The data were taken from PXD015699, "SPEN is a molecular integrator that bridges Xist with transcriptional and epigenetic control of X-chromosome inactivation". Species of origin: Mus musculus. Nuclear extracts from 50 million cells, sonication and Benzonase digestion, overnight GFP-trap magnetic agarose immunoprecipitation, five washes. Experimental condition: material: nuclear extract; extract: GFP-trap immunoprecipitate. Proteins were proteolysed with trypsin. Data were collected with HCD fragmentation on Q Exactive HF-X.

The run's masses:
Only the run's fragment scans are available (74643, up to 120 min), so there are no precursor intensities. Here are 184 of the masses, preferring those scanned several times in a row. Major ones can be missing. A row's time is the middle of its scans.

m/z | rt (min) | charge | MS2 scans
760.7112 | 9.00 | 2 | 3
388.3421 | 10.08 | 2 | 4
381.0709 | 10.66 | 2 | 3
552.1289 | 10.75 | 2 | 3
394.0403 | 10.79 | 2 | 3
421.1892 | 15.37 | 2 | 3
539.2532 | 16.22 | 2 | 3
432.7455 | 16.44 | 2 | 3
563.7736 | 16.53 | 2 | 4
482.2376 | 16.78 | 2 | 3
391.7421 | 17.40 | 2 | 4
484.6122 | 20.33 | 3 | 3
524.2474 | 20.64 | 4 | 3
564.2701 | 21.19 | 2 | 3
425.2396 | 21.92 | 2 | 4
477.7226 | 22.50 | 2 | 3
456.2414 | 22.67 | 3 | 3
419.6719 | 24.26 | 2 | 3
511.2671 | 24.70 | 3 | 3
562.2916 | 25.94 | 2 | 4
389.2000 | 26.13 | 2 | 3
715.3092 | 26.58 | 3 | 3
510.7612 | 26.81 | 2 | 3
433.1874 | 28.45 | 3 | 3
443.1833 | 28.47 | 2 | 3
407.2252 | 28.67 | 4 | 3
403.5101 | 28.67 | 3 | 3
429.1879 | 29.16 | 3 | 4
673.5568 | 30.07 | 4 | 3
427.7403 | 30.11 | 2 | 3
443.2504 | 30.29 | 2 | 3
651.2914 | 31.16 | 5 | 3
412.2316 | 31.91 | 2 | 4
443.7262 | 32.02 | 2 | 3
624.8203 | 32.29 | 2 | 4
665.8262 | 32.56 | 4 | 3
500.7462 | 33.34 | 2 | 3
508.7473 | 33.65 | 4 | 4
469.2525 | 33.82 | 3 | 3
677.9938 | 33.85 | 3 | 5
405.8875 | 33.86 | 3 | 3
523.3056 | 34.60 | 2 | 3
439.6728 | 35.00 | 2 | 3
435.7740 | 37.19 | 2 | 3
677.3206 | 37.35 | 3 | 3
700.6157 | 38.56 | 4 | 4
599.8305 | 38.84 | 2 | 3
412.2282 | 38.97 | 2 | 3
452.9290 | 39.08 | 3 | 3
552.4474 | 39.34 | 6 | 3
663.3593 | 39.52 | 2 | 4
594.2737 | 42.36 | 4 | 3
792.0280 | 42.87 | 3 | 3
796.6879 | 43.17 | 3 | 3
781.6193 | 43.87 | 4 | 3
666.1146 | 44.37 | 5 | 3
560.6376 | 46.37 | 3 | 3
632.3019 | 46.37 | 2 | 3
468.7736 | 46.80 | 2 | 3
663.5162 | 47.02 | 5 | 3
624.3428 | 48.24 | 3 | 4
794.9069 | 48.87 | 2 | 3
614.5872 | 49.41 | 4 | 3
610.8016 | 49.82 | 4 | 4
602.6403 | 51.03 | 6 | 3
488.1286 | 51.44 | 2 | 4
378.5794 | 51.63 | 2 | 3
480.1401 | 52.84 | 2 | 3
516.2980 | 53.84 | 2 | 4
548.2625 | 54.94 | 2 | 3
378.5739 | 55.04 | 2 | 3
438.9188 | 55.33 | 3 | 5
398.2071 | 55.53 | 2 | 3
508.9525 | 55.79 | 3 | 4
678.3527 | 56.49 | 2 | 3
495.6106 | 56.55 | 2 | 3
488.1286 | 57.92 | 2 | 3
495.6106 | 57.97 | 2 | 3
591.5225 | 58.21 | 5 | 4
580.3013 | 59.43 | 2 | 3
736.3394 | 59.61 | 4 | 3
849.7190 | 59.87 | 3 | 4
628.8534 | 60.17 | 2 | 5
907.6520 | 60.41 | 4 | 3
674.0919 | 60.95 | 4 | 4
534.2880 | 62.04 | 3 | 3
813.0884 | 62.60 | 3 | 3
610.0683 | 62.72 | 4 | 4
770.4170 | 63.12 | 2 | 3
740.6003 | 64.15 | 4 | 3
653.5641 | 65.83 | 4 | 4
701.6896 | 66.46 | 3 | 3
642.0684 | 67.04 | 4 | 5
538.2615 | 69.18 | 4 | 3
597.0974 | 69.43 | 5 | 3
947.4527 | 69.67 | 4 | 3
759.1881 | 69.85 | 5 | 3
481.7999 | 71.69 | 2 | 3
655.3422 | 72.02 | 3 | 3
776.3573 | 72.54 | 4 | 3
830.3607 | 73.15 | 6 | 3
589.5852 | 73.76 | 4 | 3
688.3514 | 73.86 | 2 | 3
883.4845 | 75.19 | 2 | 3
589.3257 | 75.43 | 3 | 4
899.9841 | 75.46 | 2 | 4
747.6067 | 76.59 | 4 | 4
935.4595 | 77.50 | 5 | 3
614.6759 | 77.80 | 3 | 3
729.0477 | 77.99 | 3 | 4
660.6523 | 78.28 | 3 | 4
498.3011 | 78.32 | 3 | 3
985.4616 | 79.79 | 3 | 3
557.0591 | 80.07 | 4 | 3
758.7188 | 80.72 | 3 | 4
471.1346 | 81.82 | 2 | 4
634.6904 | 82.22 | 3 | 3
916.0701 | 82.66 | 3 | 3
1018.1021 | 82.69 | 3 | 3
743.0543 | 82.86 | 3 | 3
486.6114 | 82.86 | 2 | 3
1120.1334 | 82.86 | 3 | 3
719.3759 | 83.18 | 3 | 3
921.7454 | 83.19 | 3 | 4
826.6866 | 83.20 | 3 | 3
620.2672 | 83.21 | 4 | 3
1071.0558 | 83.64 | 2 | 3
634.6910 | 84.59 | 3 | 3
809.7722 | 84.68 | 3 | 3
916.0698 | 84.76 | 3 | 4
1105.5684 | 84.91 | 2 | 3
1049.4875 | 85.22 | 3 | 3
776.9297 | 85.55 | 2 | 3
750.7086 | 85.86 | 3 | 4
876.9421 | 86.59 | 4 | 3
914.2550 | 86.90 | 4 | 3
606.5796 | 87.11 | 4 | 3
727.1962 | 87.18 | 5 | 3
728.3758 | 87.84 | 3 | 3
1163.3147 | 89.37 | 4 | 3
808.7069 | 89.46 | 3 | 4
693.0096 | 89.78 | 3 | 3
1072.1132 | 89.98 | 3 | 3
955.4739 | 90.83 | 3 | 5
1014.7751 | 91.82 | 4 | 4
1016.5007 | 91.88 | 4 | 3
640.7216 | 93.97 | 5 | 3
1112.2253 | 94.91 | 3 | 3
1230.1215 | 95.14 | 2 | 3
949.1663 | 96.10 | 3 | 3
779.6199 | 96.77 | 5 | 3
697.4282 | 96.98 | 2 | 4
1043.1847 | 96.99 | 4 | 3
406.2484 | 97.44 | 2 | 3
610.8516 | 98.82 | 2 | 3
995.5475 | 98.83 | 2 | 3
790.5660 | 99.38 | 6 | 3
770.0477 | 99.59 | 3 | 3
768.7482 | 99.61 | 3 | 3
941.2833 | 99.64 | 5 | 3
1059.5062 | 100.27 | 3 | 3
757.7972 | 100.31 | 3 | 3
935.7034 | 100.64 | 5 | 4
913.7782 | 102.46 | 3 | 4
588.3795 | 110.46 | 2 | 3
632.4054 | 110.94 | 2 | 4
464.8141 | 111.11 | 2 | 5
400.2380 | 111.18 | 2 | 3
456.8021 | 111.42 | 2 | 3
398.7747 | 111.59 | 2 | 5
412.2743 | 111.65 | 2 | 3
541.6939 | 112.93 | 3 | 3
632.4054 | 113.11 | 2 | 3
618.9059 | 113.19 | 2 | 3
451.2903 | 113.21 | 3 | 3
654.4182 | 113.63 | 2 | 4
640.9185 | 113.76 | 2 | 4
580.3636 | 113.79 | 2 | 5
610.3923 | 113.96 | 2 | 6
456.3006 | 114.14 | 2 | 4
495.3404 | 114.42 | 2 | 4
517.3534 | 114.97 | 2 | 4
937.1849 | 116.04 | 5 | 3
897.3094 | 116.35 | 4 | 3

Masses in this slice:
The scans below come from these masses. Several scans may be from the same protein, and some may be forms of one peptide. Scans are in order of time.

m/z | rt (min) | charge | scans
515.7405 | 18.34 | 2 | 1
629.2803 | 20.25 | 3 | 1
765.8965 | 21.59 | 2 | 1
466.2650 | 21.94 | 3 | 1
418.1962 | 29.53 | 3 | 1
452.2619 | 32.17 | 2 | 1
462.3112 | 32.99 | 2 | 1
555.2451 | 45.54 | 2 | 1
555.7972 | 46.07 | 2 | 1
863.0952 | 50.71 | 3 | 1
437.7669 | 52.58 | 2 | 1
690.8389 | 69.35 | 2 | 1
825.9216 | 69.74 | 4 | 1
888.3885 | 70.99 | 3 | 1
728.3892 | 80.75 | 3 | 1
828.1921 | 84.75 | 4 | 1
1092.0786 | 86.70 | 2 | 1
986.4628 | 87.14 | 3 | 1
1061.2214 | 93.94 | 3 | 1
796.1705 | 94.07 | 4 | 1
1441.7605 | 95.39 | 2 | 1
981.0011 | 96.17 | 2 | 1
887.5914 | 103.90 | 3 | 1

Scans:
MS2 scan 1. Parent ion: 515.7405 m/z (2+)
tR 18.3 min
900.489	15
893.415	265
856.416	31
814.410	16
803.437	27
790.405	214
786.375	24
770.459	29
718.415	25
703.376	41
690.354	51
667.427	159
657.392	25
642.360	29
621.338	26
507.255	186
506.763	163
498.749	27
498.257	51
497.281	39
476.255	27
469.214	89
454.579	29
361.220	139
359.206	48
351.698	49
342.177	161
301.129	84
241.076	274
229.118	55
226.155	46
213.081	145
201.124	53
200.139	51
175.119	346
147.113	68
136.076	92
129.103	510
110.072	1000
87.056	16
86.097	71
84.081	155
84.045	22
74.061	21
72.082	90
Possible sequences:
  HCSQVDSVR [very strong, 99%]
Fragment annotation:
imm H	110.07
y1+	175.12
b2+	241.08
y8+	893.42
y7+	790.41
a2+	213.08
y3+	361.22
imm V	72.08
y6+	703.38
imm Q-NH3	84.05

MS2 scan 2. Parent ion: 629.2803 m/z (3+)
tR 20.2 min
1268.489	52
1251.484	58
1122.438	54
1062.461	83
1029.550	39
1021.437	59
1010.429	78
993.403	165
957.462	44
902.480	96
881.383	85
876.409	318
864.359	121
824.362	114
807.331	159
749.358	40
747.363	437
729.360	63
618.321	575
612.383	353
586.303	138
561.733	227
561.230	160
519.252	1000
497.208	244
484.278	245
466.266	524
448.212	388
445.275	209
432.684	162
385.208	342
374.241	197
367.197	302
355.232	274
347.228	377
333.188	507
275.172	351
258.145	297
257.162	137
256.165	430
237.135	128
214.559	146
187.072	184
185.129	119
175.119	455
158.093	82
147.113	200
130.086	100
Possible sequences:
  QHRESGEGEEEVADSAR [very strong, 99%]
Fragment annotation:
y5+	519.25
y6+	618.32
y3+	333.19
y1+	175.12
y7+	747.36
y4+	448.21
y8+	876.41
b9-NH3++	497.21
b10-NH3++	561.73
internal GE	187.07
b9-NH3+	993.40
b8-NH3++	432.68
b10-H2O++	561.23
b7-NH3+	807.33
b8-NH3+	864.36
b7+	824.36
b8+	881.38
y10+	1062.46
y1-NH3+	158.09
b9+	1010.43
y7-H2O+	729.36
b11-NH3+	1251.48
b10-NH3+	1122.44

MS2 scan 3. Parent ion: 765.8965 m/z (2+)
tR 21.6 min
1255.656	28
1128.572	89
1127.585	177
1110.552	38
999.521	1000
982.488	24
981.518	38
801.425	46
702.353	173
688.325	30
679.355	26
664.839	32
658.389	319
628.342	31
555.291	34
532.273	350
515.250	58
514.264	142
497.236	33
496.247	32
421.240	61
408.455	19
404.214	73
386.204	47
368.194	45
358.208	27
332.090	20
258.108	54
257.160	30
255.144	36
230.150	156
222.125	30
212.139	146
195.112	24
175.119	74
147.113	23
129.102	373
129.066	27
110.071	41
Possible sequences:
  SSTKQPTVGGTGSAPR [strong, 90%]
Fragment annotation:
y11+	999.52
b5+	532.27
y12+	1127.59
y8+	702.35
internal TK	230.15
internal TK-H2O	212.14
b5-H2O+	514.26
y1+	175.12
b4+	404.21
b5-NH3+	515.25
b3-H2O+	258.11
b4-H2O+	386.20
y9+	801.43
y12-NH3+	1110.55
y11-H2O+	981.52
y2-NH3+	255.14
y12-H2O++	555.29
y13++	628.34
internal KQ	257.16
internal TKQ	358.21
y11-NH3+	982.49

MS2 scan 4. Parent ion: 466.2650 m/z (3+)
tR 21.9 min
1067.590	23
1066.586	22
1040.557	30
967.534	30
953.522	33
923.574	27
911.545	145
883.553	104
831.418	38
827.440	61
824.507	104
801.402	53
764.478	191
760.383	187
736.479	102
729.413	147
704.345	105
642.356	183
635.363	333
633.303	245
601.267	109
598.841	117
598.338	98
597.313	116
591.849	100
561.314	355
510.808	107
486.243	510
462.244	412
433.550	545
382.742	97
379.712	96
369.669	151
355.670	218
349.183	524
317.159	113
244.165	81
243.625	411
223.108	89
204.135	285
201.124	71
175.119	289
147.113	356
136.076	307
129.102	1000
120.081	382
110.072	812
Possible sequences:
  LKRPTPAFHSSR [very strong, 99%]
Fragment annotation:
imm H	110.07
y3+	349.18
y4+	486.24
y4++	243.63
imm F	120.08
y1+	175.12
b7+	764.48
y11++	642.36
b8+	911.55
y5++	317.16
y6+	704.35
a8+	883.55
a7+	736.48
b7++	382.74
y7+	801.40

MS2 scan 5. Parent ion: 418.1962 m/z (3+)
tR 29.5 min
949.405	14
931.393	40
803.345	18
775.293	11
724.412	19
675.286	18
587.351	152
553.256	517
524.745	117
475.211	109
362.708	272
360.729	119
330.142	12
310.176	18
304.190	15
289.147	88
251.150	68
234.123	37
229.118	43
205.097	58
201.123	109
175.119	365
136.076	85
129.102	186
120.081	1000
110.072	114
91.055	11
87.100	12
Possible sequences:
  FGVEQDRMDR [very strong, 99%]
Fragment annotation:
imm F	120.08
y9++	553.26
y1+	175.12
y8++	524.75
internal VE-CO	201.12
y7++	475.21
y4++	289.15
b2+	205.10
internal VE	229.12
y5-NH3+	675.29
y6-NH3+	803.35

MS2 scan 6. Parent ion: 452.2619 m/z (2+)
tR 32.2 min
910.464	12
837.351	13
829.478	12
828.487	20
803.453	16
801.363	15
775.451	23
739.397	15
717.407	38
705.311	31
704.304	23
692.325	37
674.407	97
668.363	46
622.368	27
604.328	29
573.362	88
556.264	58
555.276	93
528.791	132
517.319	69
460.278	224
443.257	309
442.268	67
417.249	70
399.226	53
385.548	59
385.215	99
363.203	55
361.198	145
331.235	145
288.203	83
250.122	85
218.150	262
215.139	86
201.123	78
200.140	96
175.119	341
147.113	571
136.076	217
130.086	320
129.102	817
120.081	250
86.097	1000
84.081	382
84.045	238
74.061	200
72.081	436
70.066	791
Possible sequences:
  QTTIELAK [very strong, 99%]
Fragment annotation:
imm L/I	86.10
y1-H2O+	129.10
y1+	147.11
imm K-NH3	84.08
y1-NH3+	130.09
p-H2O++	443.26
y2+	218.15
imm E-H2O	84.05
y4+	460.28
imm T	74.06
y3+	331.24
y6+	674.41
y2-H2O+	200.14
b5-H2O+	555.28
y5+	573.36
internal TI	215.14
y2-NH3+	201.12
y4-H2O+	442.27
b5-NH3+	556.26
b6-H2O+	668.36
y7+	775.45
b7-H2O+	739.40

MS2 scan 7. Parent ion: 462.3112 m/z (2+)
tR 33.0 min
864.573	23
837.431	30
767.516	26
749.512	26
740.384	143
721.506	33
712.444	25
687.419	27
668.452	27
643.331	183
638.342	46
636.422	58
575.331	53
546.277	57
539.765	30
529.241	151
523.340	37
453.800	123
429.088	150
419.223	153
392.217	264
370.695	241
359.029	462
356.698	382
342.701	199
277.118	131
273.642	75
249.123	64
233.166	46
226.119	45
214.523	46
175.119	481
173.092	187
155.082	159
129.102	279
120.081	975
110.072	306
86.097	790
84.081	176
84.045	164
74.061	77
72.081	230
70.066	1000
Possible sequences:
  RVAPVLIR [very strong, 99%]
Fragment annotation:
imm P	70.07
imm L/I	86.10
y1+	175.12
imm V	72.08
p-NH3++	453.80
b6+	636.42
b5+	523.34
y6+	668.45
y7+	767.52
b7+	749.51

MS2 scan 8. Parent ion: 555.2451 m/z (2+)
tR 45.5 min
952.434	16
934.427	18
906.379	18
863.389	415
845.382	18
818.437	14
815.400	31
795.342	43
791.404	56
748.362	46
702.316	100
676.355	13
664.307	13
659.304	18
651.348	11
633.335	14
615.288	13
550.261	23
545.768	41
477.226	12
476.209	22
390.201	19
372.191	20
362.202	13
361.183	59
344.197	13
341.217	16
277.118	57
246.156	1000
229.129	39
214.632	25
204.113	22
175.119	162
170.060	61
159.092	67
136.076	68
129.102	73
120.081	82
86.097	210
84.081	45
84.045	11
Possible sequences:
  WQMNPYDR [strong, 90%]
Fragment annotation:
y1+	175.12
imm Y	136.08
imm W	159.09
y6+	795.34
y4+	550.26
y7-NH3+	906.38
y5+	664.31
imm Q-NH3	84.05

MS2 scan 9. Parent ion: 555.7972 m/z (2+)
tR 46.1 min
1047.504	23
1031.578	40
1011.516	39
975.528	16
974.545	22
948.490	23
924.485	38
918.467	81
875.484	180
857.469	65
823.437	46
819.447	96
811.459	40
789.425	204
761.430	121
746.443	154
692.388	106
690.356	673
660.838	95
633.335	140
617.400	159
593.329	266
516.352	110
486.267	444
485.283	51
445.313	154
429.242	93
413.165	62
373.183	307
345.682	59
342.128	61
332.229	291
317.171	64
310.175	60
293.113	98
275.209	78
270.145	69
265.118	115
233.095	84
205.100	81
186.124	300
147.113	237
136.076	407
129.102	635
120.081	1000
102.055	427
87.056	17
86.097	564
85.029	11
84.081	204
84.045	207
Possible sequences:
  VSTMVPSVYK [strong, 90%]
Fragment annotation:
y1-H2O+	129.10
imm Y	136.08
y5+	593.33
y1+	147.11
imm K-NH3	84.08
b3-H2O+	270.15
y2+	310.18
y7+	823.44
y9+	1011.52
y8+	924.49
Likely interfering peptide: RTDIFGVEETAIGKK, charge 3, m/z 555.30; its peaks: y2+ 275.21, y3+ 332.23, b3+ 373.18, y4+ 445.31, b4+ 486.27, y5+ 516.35, y6+ 617.40, b5+ 633.34, b6+ 690.36, y7+ 746.44, b7+ 789.43, y8+ 875.48, b8+ 918.47, y9+ 974.55, y10+ 1031.58, b9+ 1047.50

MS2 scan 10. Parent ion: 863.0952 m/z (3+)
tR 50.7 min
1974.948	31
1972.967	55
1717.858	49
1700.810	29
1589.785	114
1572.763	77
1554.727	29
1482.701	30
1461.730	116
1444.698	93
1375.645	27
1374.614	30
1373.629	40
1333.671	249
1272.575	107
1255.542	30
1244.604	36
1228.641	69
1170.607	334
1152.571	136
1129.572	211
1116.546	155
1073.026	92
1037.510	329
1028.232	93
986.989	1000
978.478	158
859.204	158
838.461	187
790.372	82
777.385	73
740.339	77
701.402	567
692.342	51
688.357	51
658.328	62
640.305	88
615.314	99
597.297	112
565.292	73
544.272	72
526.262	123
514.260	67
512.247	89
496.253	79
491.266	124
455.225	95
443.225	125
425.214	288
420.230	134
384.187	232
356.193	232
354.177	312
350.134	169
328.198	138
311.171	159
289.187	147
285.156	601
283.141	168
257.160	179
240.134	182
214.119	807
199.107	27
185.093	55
Possible sequences:
  AAAAASATPSAQQQYGFQHPLAMAAK [very strong, 99%]
Fragment annotation:
y18++	986.99
b3+	214.12
b4+	285.16
y7+	701.40
y11+	1170.61
y19++	1037.51
b6-H2O+	425.21
y12+	1333.67
internal PSAQ	384.19
b5+	356.19
y8+	838.46
a4+	257.16
y18-NH3++	978.48
y21++	1116.55
y3+	289.19
a5+	328.20
y4+	420.23
b6+	443.23
y5+	491.27
y13+	1461.73
y14+	1589.79
b8-H2O+	597.30
b8+	615.31
y13-NH3+	1444.70
y20++	1073.03
internal PSAQQ	512.25
internal PSAQQQ	640.31
b7-H2O+	496.25
y14-NH3+	1572.76
b7+	514.26
y18+	1972.97
internal PS	185.09
y15+	1717.86
y15-NH3+	1700.81
internal TP	199.11

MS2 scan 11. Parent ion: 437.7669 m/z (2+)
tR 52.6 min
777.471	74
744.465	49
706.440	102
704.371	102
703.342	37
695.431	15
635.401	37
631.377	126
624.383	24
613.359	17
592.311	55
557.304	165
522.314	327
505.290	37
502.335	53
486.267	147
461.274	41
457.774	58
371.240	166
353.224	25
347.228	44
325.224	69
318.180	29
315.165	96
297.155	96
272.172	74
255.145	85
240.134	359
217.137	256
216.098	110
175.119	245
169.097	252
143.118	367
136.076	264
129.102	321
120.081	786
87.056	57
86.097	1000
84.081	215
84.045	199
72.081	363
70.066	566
Possible sequences:
  (pyro)-QKLLHPR [strong, 95%]
Fragment annotation:
imm L/I	86.10
imm P	70.07
b2+	240.13
y4+	522.31
y1+	175.12
imm K-NH3	84.08
a1+	84.05
y2-NH3+	255.15
y2+	272.17
a3+	325.22
y4-NH3+	505.29
y5+	635.40
b3+	353.22

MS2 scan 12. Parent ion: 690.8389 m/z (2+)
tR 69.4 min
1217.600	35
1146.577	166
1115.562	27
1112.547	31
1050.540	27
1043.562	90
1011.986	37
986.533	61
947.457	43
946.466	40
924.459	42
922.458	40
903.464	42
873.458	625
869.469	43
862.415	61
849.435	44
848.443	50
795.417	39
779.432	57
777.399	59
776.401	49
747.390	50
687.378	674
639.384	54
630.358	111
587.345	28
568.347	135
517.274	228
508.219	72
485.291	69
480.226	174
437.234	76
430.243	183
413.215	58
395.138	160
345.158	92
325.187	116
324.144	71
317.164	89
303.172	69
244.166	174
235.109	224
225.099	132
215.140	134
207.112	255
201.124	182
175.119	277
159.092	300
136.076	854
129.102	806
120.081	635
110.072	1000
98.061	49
Possible sequences:
  YACGLWGLSPASR [very strong, 99%]
Fragment annotation:
imm Y	136.08
y7+	687.38
y8+	873.46
imm W	159.09
y1+	175.12
a2+	207.11
y5+	517.27
b2+	235.11
y4+	430.24
internal LS	201.12
a5+	480.23
y11+	1146.58
b4+	395.14
y6+	630.36
internal ACGL	345.16
y10+	1043.56
y8++	437.23
b5+	508.22
y9+	986.53
y4-NH3+	413.22
y12+	1217.60

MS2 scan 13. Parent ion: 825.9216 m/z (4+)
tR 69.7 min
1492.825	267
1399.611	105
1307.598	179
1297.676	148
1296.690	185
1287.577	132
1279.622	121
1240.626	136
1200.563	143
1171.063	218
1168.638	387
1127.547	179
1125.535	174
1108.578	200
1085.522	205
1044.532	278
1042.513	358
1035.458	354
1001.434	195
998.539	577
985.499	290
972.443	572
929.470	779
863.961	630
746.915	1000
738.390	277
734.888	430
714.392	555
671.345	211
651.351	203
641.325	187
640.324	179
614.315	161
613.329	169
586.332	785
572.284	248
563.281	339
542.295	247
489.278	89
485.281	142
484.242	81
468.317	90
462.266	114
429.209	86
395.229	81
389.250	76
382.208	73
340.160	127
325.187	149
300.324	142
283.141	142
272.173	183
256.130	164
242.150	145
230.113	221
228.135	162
Possible sequences:
  TPVTNQSSNLTATQMSFPVQGIHTVAQTVSR [strong, 90%]
Fragment annotation:
y14++	746.92
y17++	929.47
y16++	863.96
y9+	998.54
y11+	1168.64
b10+	1042.51
y14-NH3++	738.39
y14+	1492.83
b6+	641.33
y12+	1296.69
b11-H2O+	1125.54
a6+	613.33
internal PVQ	325.19
y4+	462.27
internal PVQG	382.21

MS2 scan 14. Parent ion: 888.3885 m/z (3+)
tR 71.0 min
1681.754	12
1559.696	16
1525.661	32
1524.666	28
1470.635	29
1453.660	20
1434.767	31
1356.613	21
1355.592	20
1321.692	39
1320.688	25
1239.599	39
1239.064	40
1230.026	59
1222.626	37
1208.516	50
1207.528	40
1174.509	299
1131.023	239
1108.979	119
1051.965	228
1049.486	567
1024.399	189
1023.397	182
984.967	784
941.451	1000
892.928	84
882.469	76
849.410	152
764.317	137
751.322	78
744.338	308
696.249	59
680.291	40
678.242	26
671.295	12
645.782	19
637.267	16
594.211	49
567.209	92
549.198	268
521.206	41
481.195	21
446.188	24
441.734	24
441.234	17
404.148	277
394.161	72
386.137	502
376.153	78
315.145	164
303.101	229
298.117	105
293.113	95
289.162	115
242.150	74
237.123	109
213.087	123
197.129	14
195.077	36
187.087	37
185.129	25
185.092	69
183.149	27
Possible sequences:
  WQMNPYDRGSAFAIGSDGLCCQSR via the M+1 peak [weak, 55%]
Fragment annotation:
y22++	1174.51
y20++	1051.97
b2+	315.15
y21++	1108.98
b2-NH3+	298.12
y23-NH3++	1230.03
b13+ M+1	1525.66
b13+	1524.67
b3+	446.19
y13+	1356.61
b12+	1453.66

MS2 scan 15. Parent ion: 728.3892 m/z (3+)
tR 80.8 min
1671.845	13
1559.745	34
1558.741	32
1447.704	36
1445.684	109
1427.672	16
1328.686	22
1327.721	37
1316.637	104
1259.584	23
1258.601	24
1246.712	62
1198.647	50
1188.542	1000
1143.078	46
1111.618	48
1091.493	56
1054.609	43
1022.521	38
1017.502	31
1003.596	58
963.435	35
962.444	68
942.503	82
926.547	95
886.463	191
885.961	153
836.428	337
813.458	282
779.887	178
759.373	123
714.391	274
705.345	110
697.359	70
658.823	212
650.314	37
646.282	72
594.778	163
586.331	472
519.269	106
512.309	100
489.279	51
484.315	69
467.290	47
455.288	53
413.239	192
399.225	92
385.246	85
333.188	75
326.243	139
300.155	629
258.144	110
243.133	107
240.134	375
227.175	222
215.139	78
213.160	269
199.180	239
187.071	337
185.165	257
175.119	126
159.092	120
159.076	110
Possible sequences:
  GELLVIIEKPEEQWWSAR [very strong, 99%]
Fragment annotation:
y9+	1188.54
b3+	300.16
internal EK-H2O	240.13
b2+	187.07
y13++	836.43
internal LV	213.16
internal LV-CO	185.17
internal LL-CO	199.18
internal LL	227.18
y10++	658.82
b4+	413.24
y14++ M+1	886.46
y12++	779.89
y9++	594.78
y14++	885.96
internal LLV	326.24
y1+	175.12
imm W	159.09
y5+	705.35
internal EK	258.14
a2+	159.08
y11+	1445.68
internal EL	243.13
y4+	519.27
y10+	1316.64
b5+	512.31
a4+	385.25
y15++	942.50
internal EL-CO	215.14
y3+	333.19
a5+	484.32
y7+	962.44
y8+	1091.49
internal ELLV	455.29
y10-NH3++	650.31
y11-H2O+	1427.67
y13+	1671.85

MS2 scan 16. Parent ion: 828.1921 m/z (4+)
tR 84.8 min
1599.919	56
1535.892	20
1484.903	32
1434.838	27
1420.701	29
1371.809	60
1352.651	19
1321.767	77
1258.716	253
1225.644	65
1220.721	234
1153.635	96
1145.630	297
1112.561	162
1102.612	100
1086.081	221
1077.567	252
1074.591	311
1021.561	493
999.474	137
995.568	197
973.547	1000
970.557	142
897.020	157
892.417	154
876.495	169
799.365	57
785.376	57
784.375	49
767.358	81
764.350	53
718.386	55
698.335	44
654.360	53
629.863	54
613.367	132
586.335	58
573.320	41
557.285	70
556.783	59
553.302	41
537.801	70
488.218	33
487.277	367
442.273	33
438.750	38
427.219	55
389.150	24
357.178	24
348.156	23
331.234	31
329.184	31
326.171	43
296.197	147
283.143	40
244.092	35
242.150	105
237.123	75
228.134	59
Possible sequences:
  KQATYGDAGLTYTFSGLTLTPKPWVPVLER [strong, 90%]
Fragment annotation:
y10+	1220.72
y8+	995.57
y16++	897.02
b9+	892.42
y17++	970.56
y5+	613.37
y19++	1102.61
y11+	1321.77
b7+	764.35
y12+	1434.84
y13+	1535.89
b13-H2O+	1352.65
Likely interfering peptide: LSIQDNNVDLILATPPFSRLEK, charge 3, m/z 828.46; its peaks: b7+ 785.38, y7+ 876.50, y8+ 973.55, b9+ 999.47, y9+ 1074.59, b10+ 1112.56, y10+ 1145.63, b11+ 1225.64, y11+ 1258.72, y12+ 1371.81, y14+ 1599.92

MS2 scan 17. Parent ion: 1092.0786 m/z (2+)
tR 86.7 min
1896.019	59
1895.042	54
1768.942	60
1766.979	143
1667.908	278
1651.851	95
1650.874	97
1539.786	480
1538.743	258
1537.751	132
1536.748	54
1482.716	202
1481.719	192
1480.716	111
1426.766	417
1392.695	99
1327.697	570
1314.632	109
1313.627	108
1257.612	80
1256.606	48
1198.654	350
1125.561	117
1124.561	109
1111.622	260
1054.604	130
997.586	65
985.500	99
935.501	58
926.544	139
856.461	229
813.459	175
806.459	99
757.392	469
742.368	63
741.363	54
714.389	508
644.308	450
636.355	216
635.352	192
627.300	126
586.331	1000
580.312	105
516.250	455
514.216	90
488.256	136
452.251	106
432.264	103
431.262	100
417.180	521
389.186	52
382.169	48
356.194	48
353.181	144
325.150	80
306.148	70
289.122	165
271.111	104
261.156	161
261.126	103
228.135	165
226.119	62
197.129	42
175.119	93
Possible sequences:
  LPLDFSNTPSRVENANLPAK [very weak, 35%]
Fragment annotation:
b5+	586.33
b12+	1327.70
y11+	1198.65
y10+	1111.62
y8+	856.46
b9+	985.50

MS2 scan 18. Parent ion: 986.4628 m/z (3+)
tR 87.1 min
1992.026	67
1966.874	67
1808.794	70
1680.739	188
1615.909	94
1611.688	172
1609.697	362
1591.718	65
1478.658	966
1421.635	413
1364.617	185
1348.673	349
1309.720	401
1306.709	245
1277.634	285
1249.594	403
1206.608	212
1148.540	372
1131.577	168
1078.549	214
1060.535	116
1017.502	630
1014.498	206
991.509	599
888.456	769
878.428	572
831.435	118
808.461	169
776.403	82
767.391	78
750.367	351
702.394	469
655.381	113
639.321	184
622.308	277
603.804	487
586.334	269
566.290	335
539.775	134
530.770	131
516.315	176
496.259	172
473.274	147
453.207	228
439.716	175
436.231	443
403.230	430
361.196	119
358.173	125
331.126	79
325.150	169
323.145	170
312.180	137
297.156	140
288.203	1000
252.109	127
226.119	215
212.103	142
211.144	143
Possible sequences:
  HNAIWQQISAGAAMGGDTMEGEWIDLR [very strong, 99%]
Fragment annotation:
y2+	288.20
y13+	1478.66
y7+	888.46
y8+	1017.50
b8+	991.51
b7+	878.43
b11++	603.80
y5+	702.39
b4+	436.23
y3+	403.23
y12+	1421.64
y10+	1249.59
y9+	1148.54
y14+	1609.70
b6+	750.37
b13+	1348.67
b10-H2O++	566.29
b12+	1277.63
b5+	622.31
b9+	1078.55
b11+	1206.61
y15+	1680.74
y11+	1364.62
b12++	639.32
y4+	516.32
b7++	439.72
b8++	496.26
b3+	323.15
b10-H2O+	1131.58
b9++	539.78
b9-H2O++	530.77
b2+	252.11
y6+	831.44
b9-H2O+	1060.54
internal GGDT	331.13
y17+	1808.79
y19+	1966.87

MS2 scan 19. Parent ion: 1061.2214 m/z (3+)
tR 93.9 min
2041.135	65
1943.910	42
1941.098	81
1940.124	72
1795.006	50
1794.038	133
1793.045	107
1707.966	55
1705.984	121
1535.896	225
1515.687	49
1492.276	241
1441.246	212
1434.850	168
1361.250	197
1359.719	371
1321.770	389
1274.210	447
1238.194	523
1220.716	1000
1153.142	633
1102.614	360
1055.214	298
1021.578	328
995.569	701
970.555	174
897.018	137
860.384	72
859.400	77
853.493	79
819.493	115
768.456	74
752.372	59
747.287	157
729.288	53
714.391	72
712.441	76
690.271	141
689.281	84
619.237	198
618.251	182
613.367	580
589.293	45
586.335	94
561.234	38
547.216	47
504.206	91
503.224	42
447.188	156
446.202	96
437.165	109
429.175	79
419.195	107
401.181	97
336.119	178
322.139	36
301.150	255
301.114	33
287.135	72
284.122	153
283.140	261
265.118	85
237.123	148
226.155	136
Compared with scan 16, the neutral mass is about 128.10 Da lighter. Shared peaks include that scan's y8+, y10+, y11+, y12+, y13+, y16++, y17++ and y19++.
Possible sequences:
  QATYGDAGLTYTFSGLTLTPKPWVPVLER [very strong, 99%]
Fragment annotation:
y10+	1220.72
y8+	995.57
y20++	1153.14
y5+	613.37
y22++	1238.19
y11+	1321.77
y25++	1359.72
y19++	1102.61
p-H2O+++	1055.21
b3-H2O+	283.14
b3+	301.15
y13+	1535.90
y26++	1441.25
b6-NH3+	619.24
b6-H2O+	618.25
internal YGD	336.12
y17++	970.56
y12+	1434.85
b8-NH3+	747.29
b4-NH3+	447.19
b3-NH3+	284.12
internal TY-CO	237.12
b7-NH3+	690.27
y16++	897.02
internal PK	226.16
y16+ M+1	1794.04
y15+	1705.98
internal TYGD	437.17
y16+	1793.05
b4-H2O+	446.20
b5-NH3+	504.21
internal TY	265.12
b7-H2O+	689.28
y15++	853.49
b9-H2O+	859.40
y6+	712.44
y13++	768.46
y17+	1940.12
y2-NH3+	287.14
b9-NH3+	860.38
y18+	2041.14
b15-H2O+	1515.69
b19-H2O+	1943.91
b5-H2O+	503.22
internal TYG	322.14
internal GDAG	301.11

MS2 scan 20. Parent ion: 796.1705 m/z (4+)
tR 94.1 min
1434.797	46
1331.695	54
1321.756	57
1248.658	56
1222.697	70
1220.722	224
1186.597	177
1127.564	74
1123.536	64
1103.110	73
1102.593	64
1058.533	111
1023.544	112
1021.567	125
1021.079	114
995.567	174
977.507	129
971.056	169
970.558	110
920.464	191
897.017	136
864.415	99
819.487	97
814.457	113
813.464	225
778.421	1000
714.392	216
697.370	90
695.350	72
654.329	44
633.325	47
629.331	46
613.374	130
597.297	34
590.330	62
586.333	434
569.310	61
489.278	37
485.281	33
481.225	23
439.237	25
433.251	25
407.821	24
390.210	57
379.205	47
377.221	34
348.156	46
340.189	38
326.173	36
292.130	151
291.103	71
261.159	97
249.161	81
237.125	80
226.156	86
Same neutral mass as scan 19, in a different charge state and at about the same time. Recurring here: scan 19's y5+, y8+, y10+, y11+, y16++, y17++ and y19++.
Possible sequences:
  QATYGDAGLTYTFSGLTLTPKPWVPVLER [strong, 90%]
Fragment annotation:
y10+	1220.72
y8+	995.57
y17++ M+1	971.06
y16++	897.02
y5+	613.37
y18++	1021.08
y17++	970.56
y19++	1102.59
y11+	1321.76
y8-H2O++	489.28

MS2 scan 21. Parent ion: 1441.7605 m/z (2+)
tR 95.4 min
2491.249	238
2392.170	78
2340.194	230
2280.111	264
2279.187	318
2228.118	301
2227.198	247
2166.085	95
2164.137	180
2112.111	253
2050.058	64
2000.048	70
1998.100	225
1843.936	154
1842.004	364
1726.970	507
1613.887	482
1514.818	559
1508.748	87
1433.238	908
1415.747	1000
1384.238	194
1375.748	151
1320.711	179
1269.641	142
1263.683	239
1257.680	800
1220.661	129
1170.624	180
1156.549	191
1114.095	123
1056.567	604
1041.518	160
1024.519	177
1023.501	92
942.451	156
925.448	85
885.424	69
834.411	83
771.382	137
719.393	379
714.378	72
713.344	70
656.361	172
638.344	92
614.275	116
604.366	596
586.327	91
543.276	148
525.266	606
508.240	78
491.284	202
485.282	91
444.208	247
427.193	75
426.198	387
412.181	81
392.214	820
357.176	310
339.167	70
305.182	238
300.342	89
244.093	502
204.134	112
Possible sequences:
  DQLSVLDNGVDIVVGTPGRLDDLVSTGK [very strong, 99%]
Fragment annotation:
y14+	1415.75
p-NH3++	1433.24
y4+	392.21
y12+	1257.68
b5-H2O+	525.27
y21++	1056.57
y6+	604.37
y15+	1514.82
y17+	1726.97
b2+	244.09
y16+	1613.89
b4-H2O+	426.20
y7+	719.39
y18+	1842.00
b3+	357.18
y21+	2112.11
b4+	444.21
y25++	1263.68
y3+	305.18
y20+	1998.10
y5+	491.28
y27++	1384.24
b11+	1156.55
y23++	1170.62
b21+	2164.14
b6+	656.36
b10+	1041.52
b9+	942.45
b5+	543.28
b12+	1269.64
b7+	771.38
y2+	204.13
b10-H2O+	1023.50
b6-H2O+	638.34
b3-H2O+	339.17
b8+	885.42

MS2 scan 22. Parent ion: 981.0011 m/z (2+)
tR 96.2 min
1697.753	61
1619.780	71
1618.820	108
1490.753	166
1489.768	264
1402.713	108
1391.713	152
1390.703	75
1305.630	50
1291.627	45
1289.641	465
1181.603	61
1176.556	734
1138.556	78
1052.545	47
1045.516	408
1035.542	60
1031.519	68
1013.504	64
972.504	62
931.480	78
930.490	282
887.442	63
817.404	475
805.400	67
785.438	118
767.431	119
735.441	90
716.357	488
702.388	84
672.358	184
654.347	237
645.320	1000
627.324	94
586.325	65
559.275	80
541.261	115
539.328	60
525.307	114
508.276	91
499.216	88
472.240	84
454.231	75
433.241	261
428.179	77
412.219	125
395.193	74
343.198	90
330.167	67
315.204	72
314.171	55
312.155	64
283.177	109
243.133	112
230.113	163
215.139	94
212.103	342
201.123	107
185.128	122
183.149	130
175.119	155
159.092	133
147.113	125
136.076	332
Possible sequences:
  GTALESLIMDITAPDSQAK [very strong, 99%]
Fragment annotation:
y6+	645.32
y11+	1176.56
y7+	716.36
y8+	817.40
y12+	1289.64
y10+	1045.52
b3-H2O+	212.10
y9+	930.49
y14+	1489.77
y4+	433.24
b7-H2O+	654.35
b7+	672.36
b3+	230.11
y1+	147.11
internal AL	185.13
b8-H2O+	767.43
b8+	785.44
b6-H2O+	541.26
internal LE	243.13
y13+	1402.71
y15+	1618.82
y2-NH3+	201.12
internal IT	215.14
b4+	343.20
internal PDSQA	499.22
b5+	472.24
b6+	559.28
internal PDSQ	428.18
b5-H2O+	454.23
a4+	315.20
b10+	1031.52
internal LES	330.17
b10-H2O+	1013.50
internal LES-H2O	312.16
internal ALE	314.17

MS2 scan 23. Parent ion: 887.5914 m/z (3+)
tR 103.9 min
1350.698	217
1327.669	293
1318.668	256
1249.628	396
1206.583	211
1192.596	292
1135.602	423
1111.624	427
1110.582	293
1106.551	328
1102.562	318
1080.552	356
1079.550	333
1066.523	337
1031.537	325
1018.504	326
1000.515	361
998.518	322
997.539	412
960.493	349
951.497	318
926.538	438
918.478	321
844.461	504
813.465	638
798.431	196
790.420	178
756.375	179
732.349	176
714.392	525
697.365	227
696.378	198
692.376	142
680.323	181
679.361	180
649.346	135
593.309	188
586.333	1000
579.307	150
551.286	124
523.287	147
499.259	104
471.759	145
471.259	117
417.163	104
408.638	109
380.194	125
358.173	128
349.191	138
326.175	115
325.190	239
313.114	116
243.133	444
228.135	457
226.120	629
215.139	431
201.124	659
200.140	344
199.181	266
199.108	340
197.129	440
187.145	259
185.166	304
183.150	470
Possible sequences: not identified

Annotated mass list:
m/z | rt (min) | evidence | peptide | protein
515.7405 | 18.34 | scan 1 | HCSQVDSVR | Cttn
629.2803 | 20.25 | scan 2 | QHRESGEGEEEVADSAR | Lrrc47
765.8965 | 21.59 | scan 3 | SSTKQPTVGGTGSAPR | Arid2
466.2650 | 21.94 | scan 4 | LKRPTPAFHSSR | Macf1
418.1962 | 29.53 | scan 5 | FGVEQDRMDR | Cttn
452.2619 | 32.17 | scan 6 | QTTIELAK | Kat2b
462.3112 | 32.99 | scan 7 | RVAPVLIR | Nmt2 (or a close relative)
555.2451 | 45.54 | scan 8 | WQMNPYDR | Ddx1
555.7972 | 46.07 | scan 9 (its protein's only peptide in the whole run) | VSTMVPSVYK | Gpbp1l1 (rests on one peptide)
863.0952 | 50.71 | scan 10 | AAAAASATPSAQQQYGFQHPLAMAAK | Sf1
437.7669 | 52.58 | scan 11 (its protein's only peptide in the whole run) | (pyro)-QKLLHPR | St6gal2 (rests on one peptide)
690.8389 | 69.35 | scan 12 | YACGLWGLSPASR | Sf1
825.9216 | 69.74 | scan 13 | TPVTNQSSNLTATQMSFPVQGIHTVAQTVSR | Arid2
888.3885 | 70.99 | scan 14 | WQMNPYDRGSAFAIGSDGLCCQSR via the M+1 peak (uncertain) | Ddx1, if the peptide is right
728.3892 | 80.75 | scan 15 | GELLVIIEKPEEQWWSAR | Crkl
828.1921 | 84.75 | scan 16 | KQATYGDAGLTYTFSGLTLTPKPWVPVLER | Alkbh2
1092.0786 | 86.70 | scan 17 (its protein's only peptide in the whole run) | LPLDFSNTPSRVENANLPAK (only a guess) | Nhs, if the peptide is right (rests on one peptide)
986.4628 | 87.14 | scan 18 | HNAIWQQISAGAAMGGDTMEGEWIDLR | Nmt2
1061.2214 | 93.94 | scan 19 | QATYGDAGLTYTFSGLTLTPKPWVPVLER | Alkbh2
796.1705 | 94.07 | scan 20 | QATYGDAGLTYTFSGLTLTPKPWVPVLER | Alkbh2
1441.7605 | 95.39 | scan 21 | DQLSVLDNGVDIVVGTPGRLDDLVSTGK | Ddx1
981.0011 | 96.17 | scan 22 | GTALESLIMDITAPDSQAK | Macf1
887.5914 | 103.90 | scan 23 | not assigned | -

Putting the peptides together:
- Scans 1 and 5: 2 peptides of Src substrate cortactin (Cttn, Q60598). These scans cover residues 88-97 and 111-119 of its 546 residues.
- Scans 3 and 13: 2 peptides of AT-rich interactive domain-containing protein 2 (Arid2, E9Q7E2). These scans cover residues 653-683 and 1707-1722 of its 1828 residues.
- Scans 4 and 22: 2 peptides of Microtubule-actin cross-linking factor 1, isoforms 1/2/3/4 (Macf1, Q9QXZ0). These scans cover residues 4352-4370 and 7235-7246 of its 7354 residues.
- Scans 7 and 18: 2 peptides of Glycylpeptide N-tetradecanoyltransferase 2 (Nmt2, O70311). These scans cover residues 83-109 and 291-298 of its 529 residues. 1 of the peptides could also come from a close relative.
- Scans 8 and 21: 2 peptides of ATP-dependent RNA helicase DDX1 (Ddx1, Q91VR5). These scans cover residues 91-98 and 331-358 of its 740 residues. Scan 14 may belong here too.
- Scans 10 and 12: 2 peptides of Splicing factor 1 (Sf1, D3YZC9). These scans cover residues 455-467 and 504-529 of its 571 residues.
- Scans 16, 19 and 20: 2 peptides of DNA oxidative demethylase ALKBH2 (Alkbh2, Q6P6J4). These scans cover residues 89-118 of its 239 residues.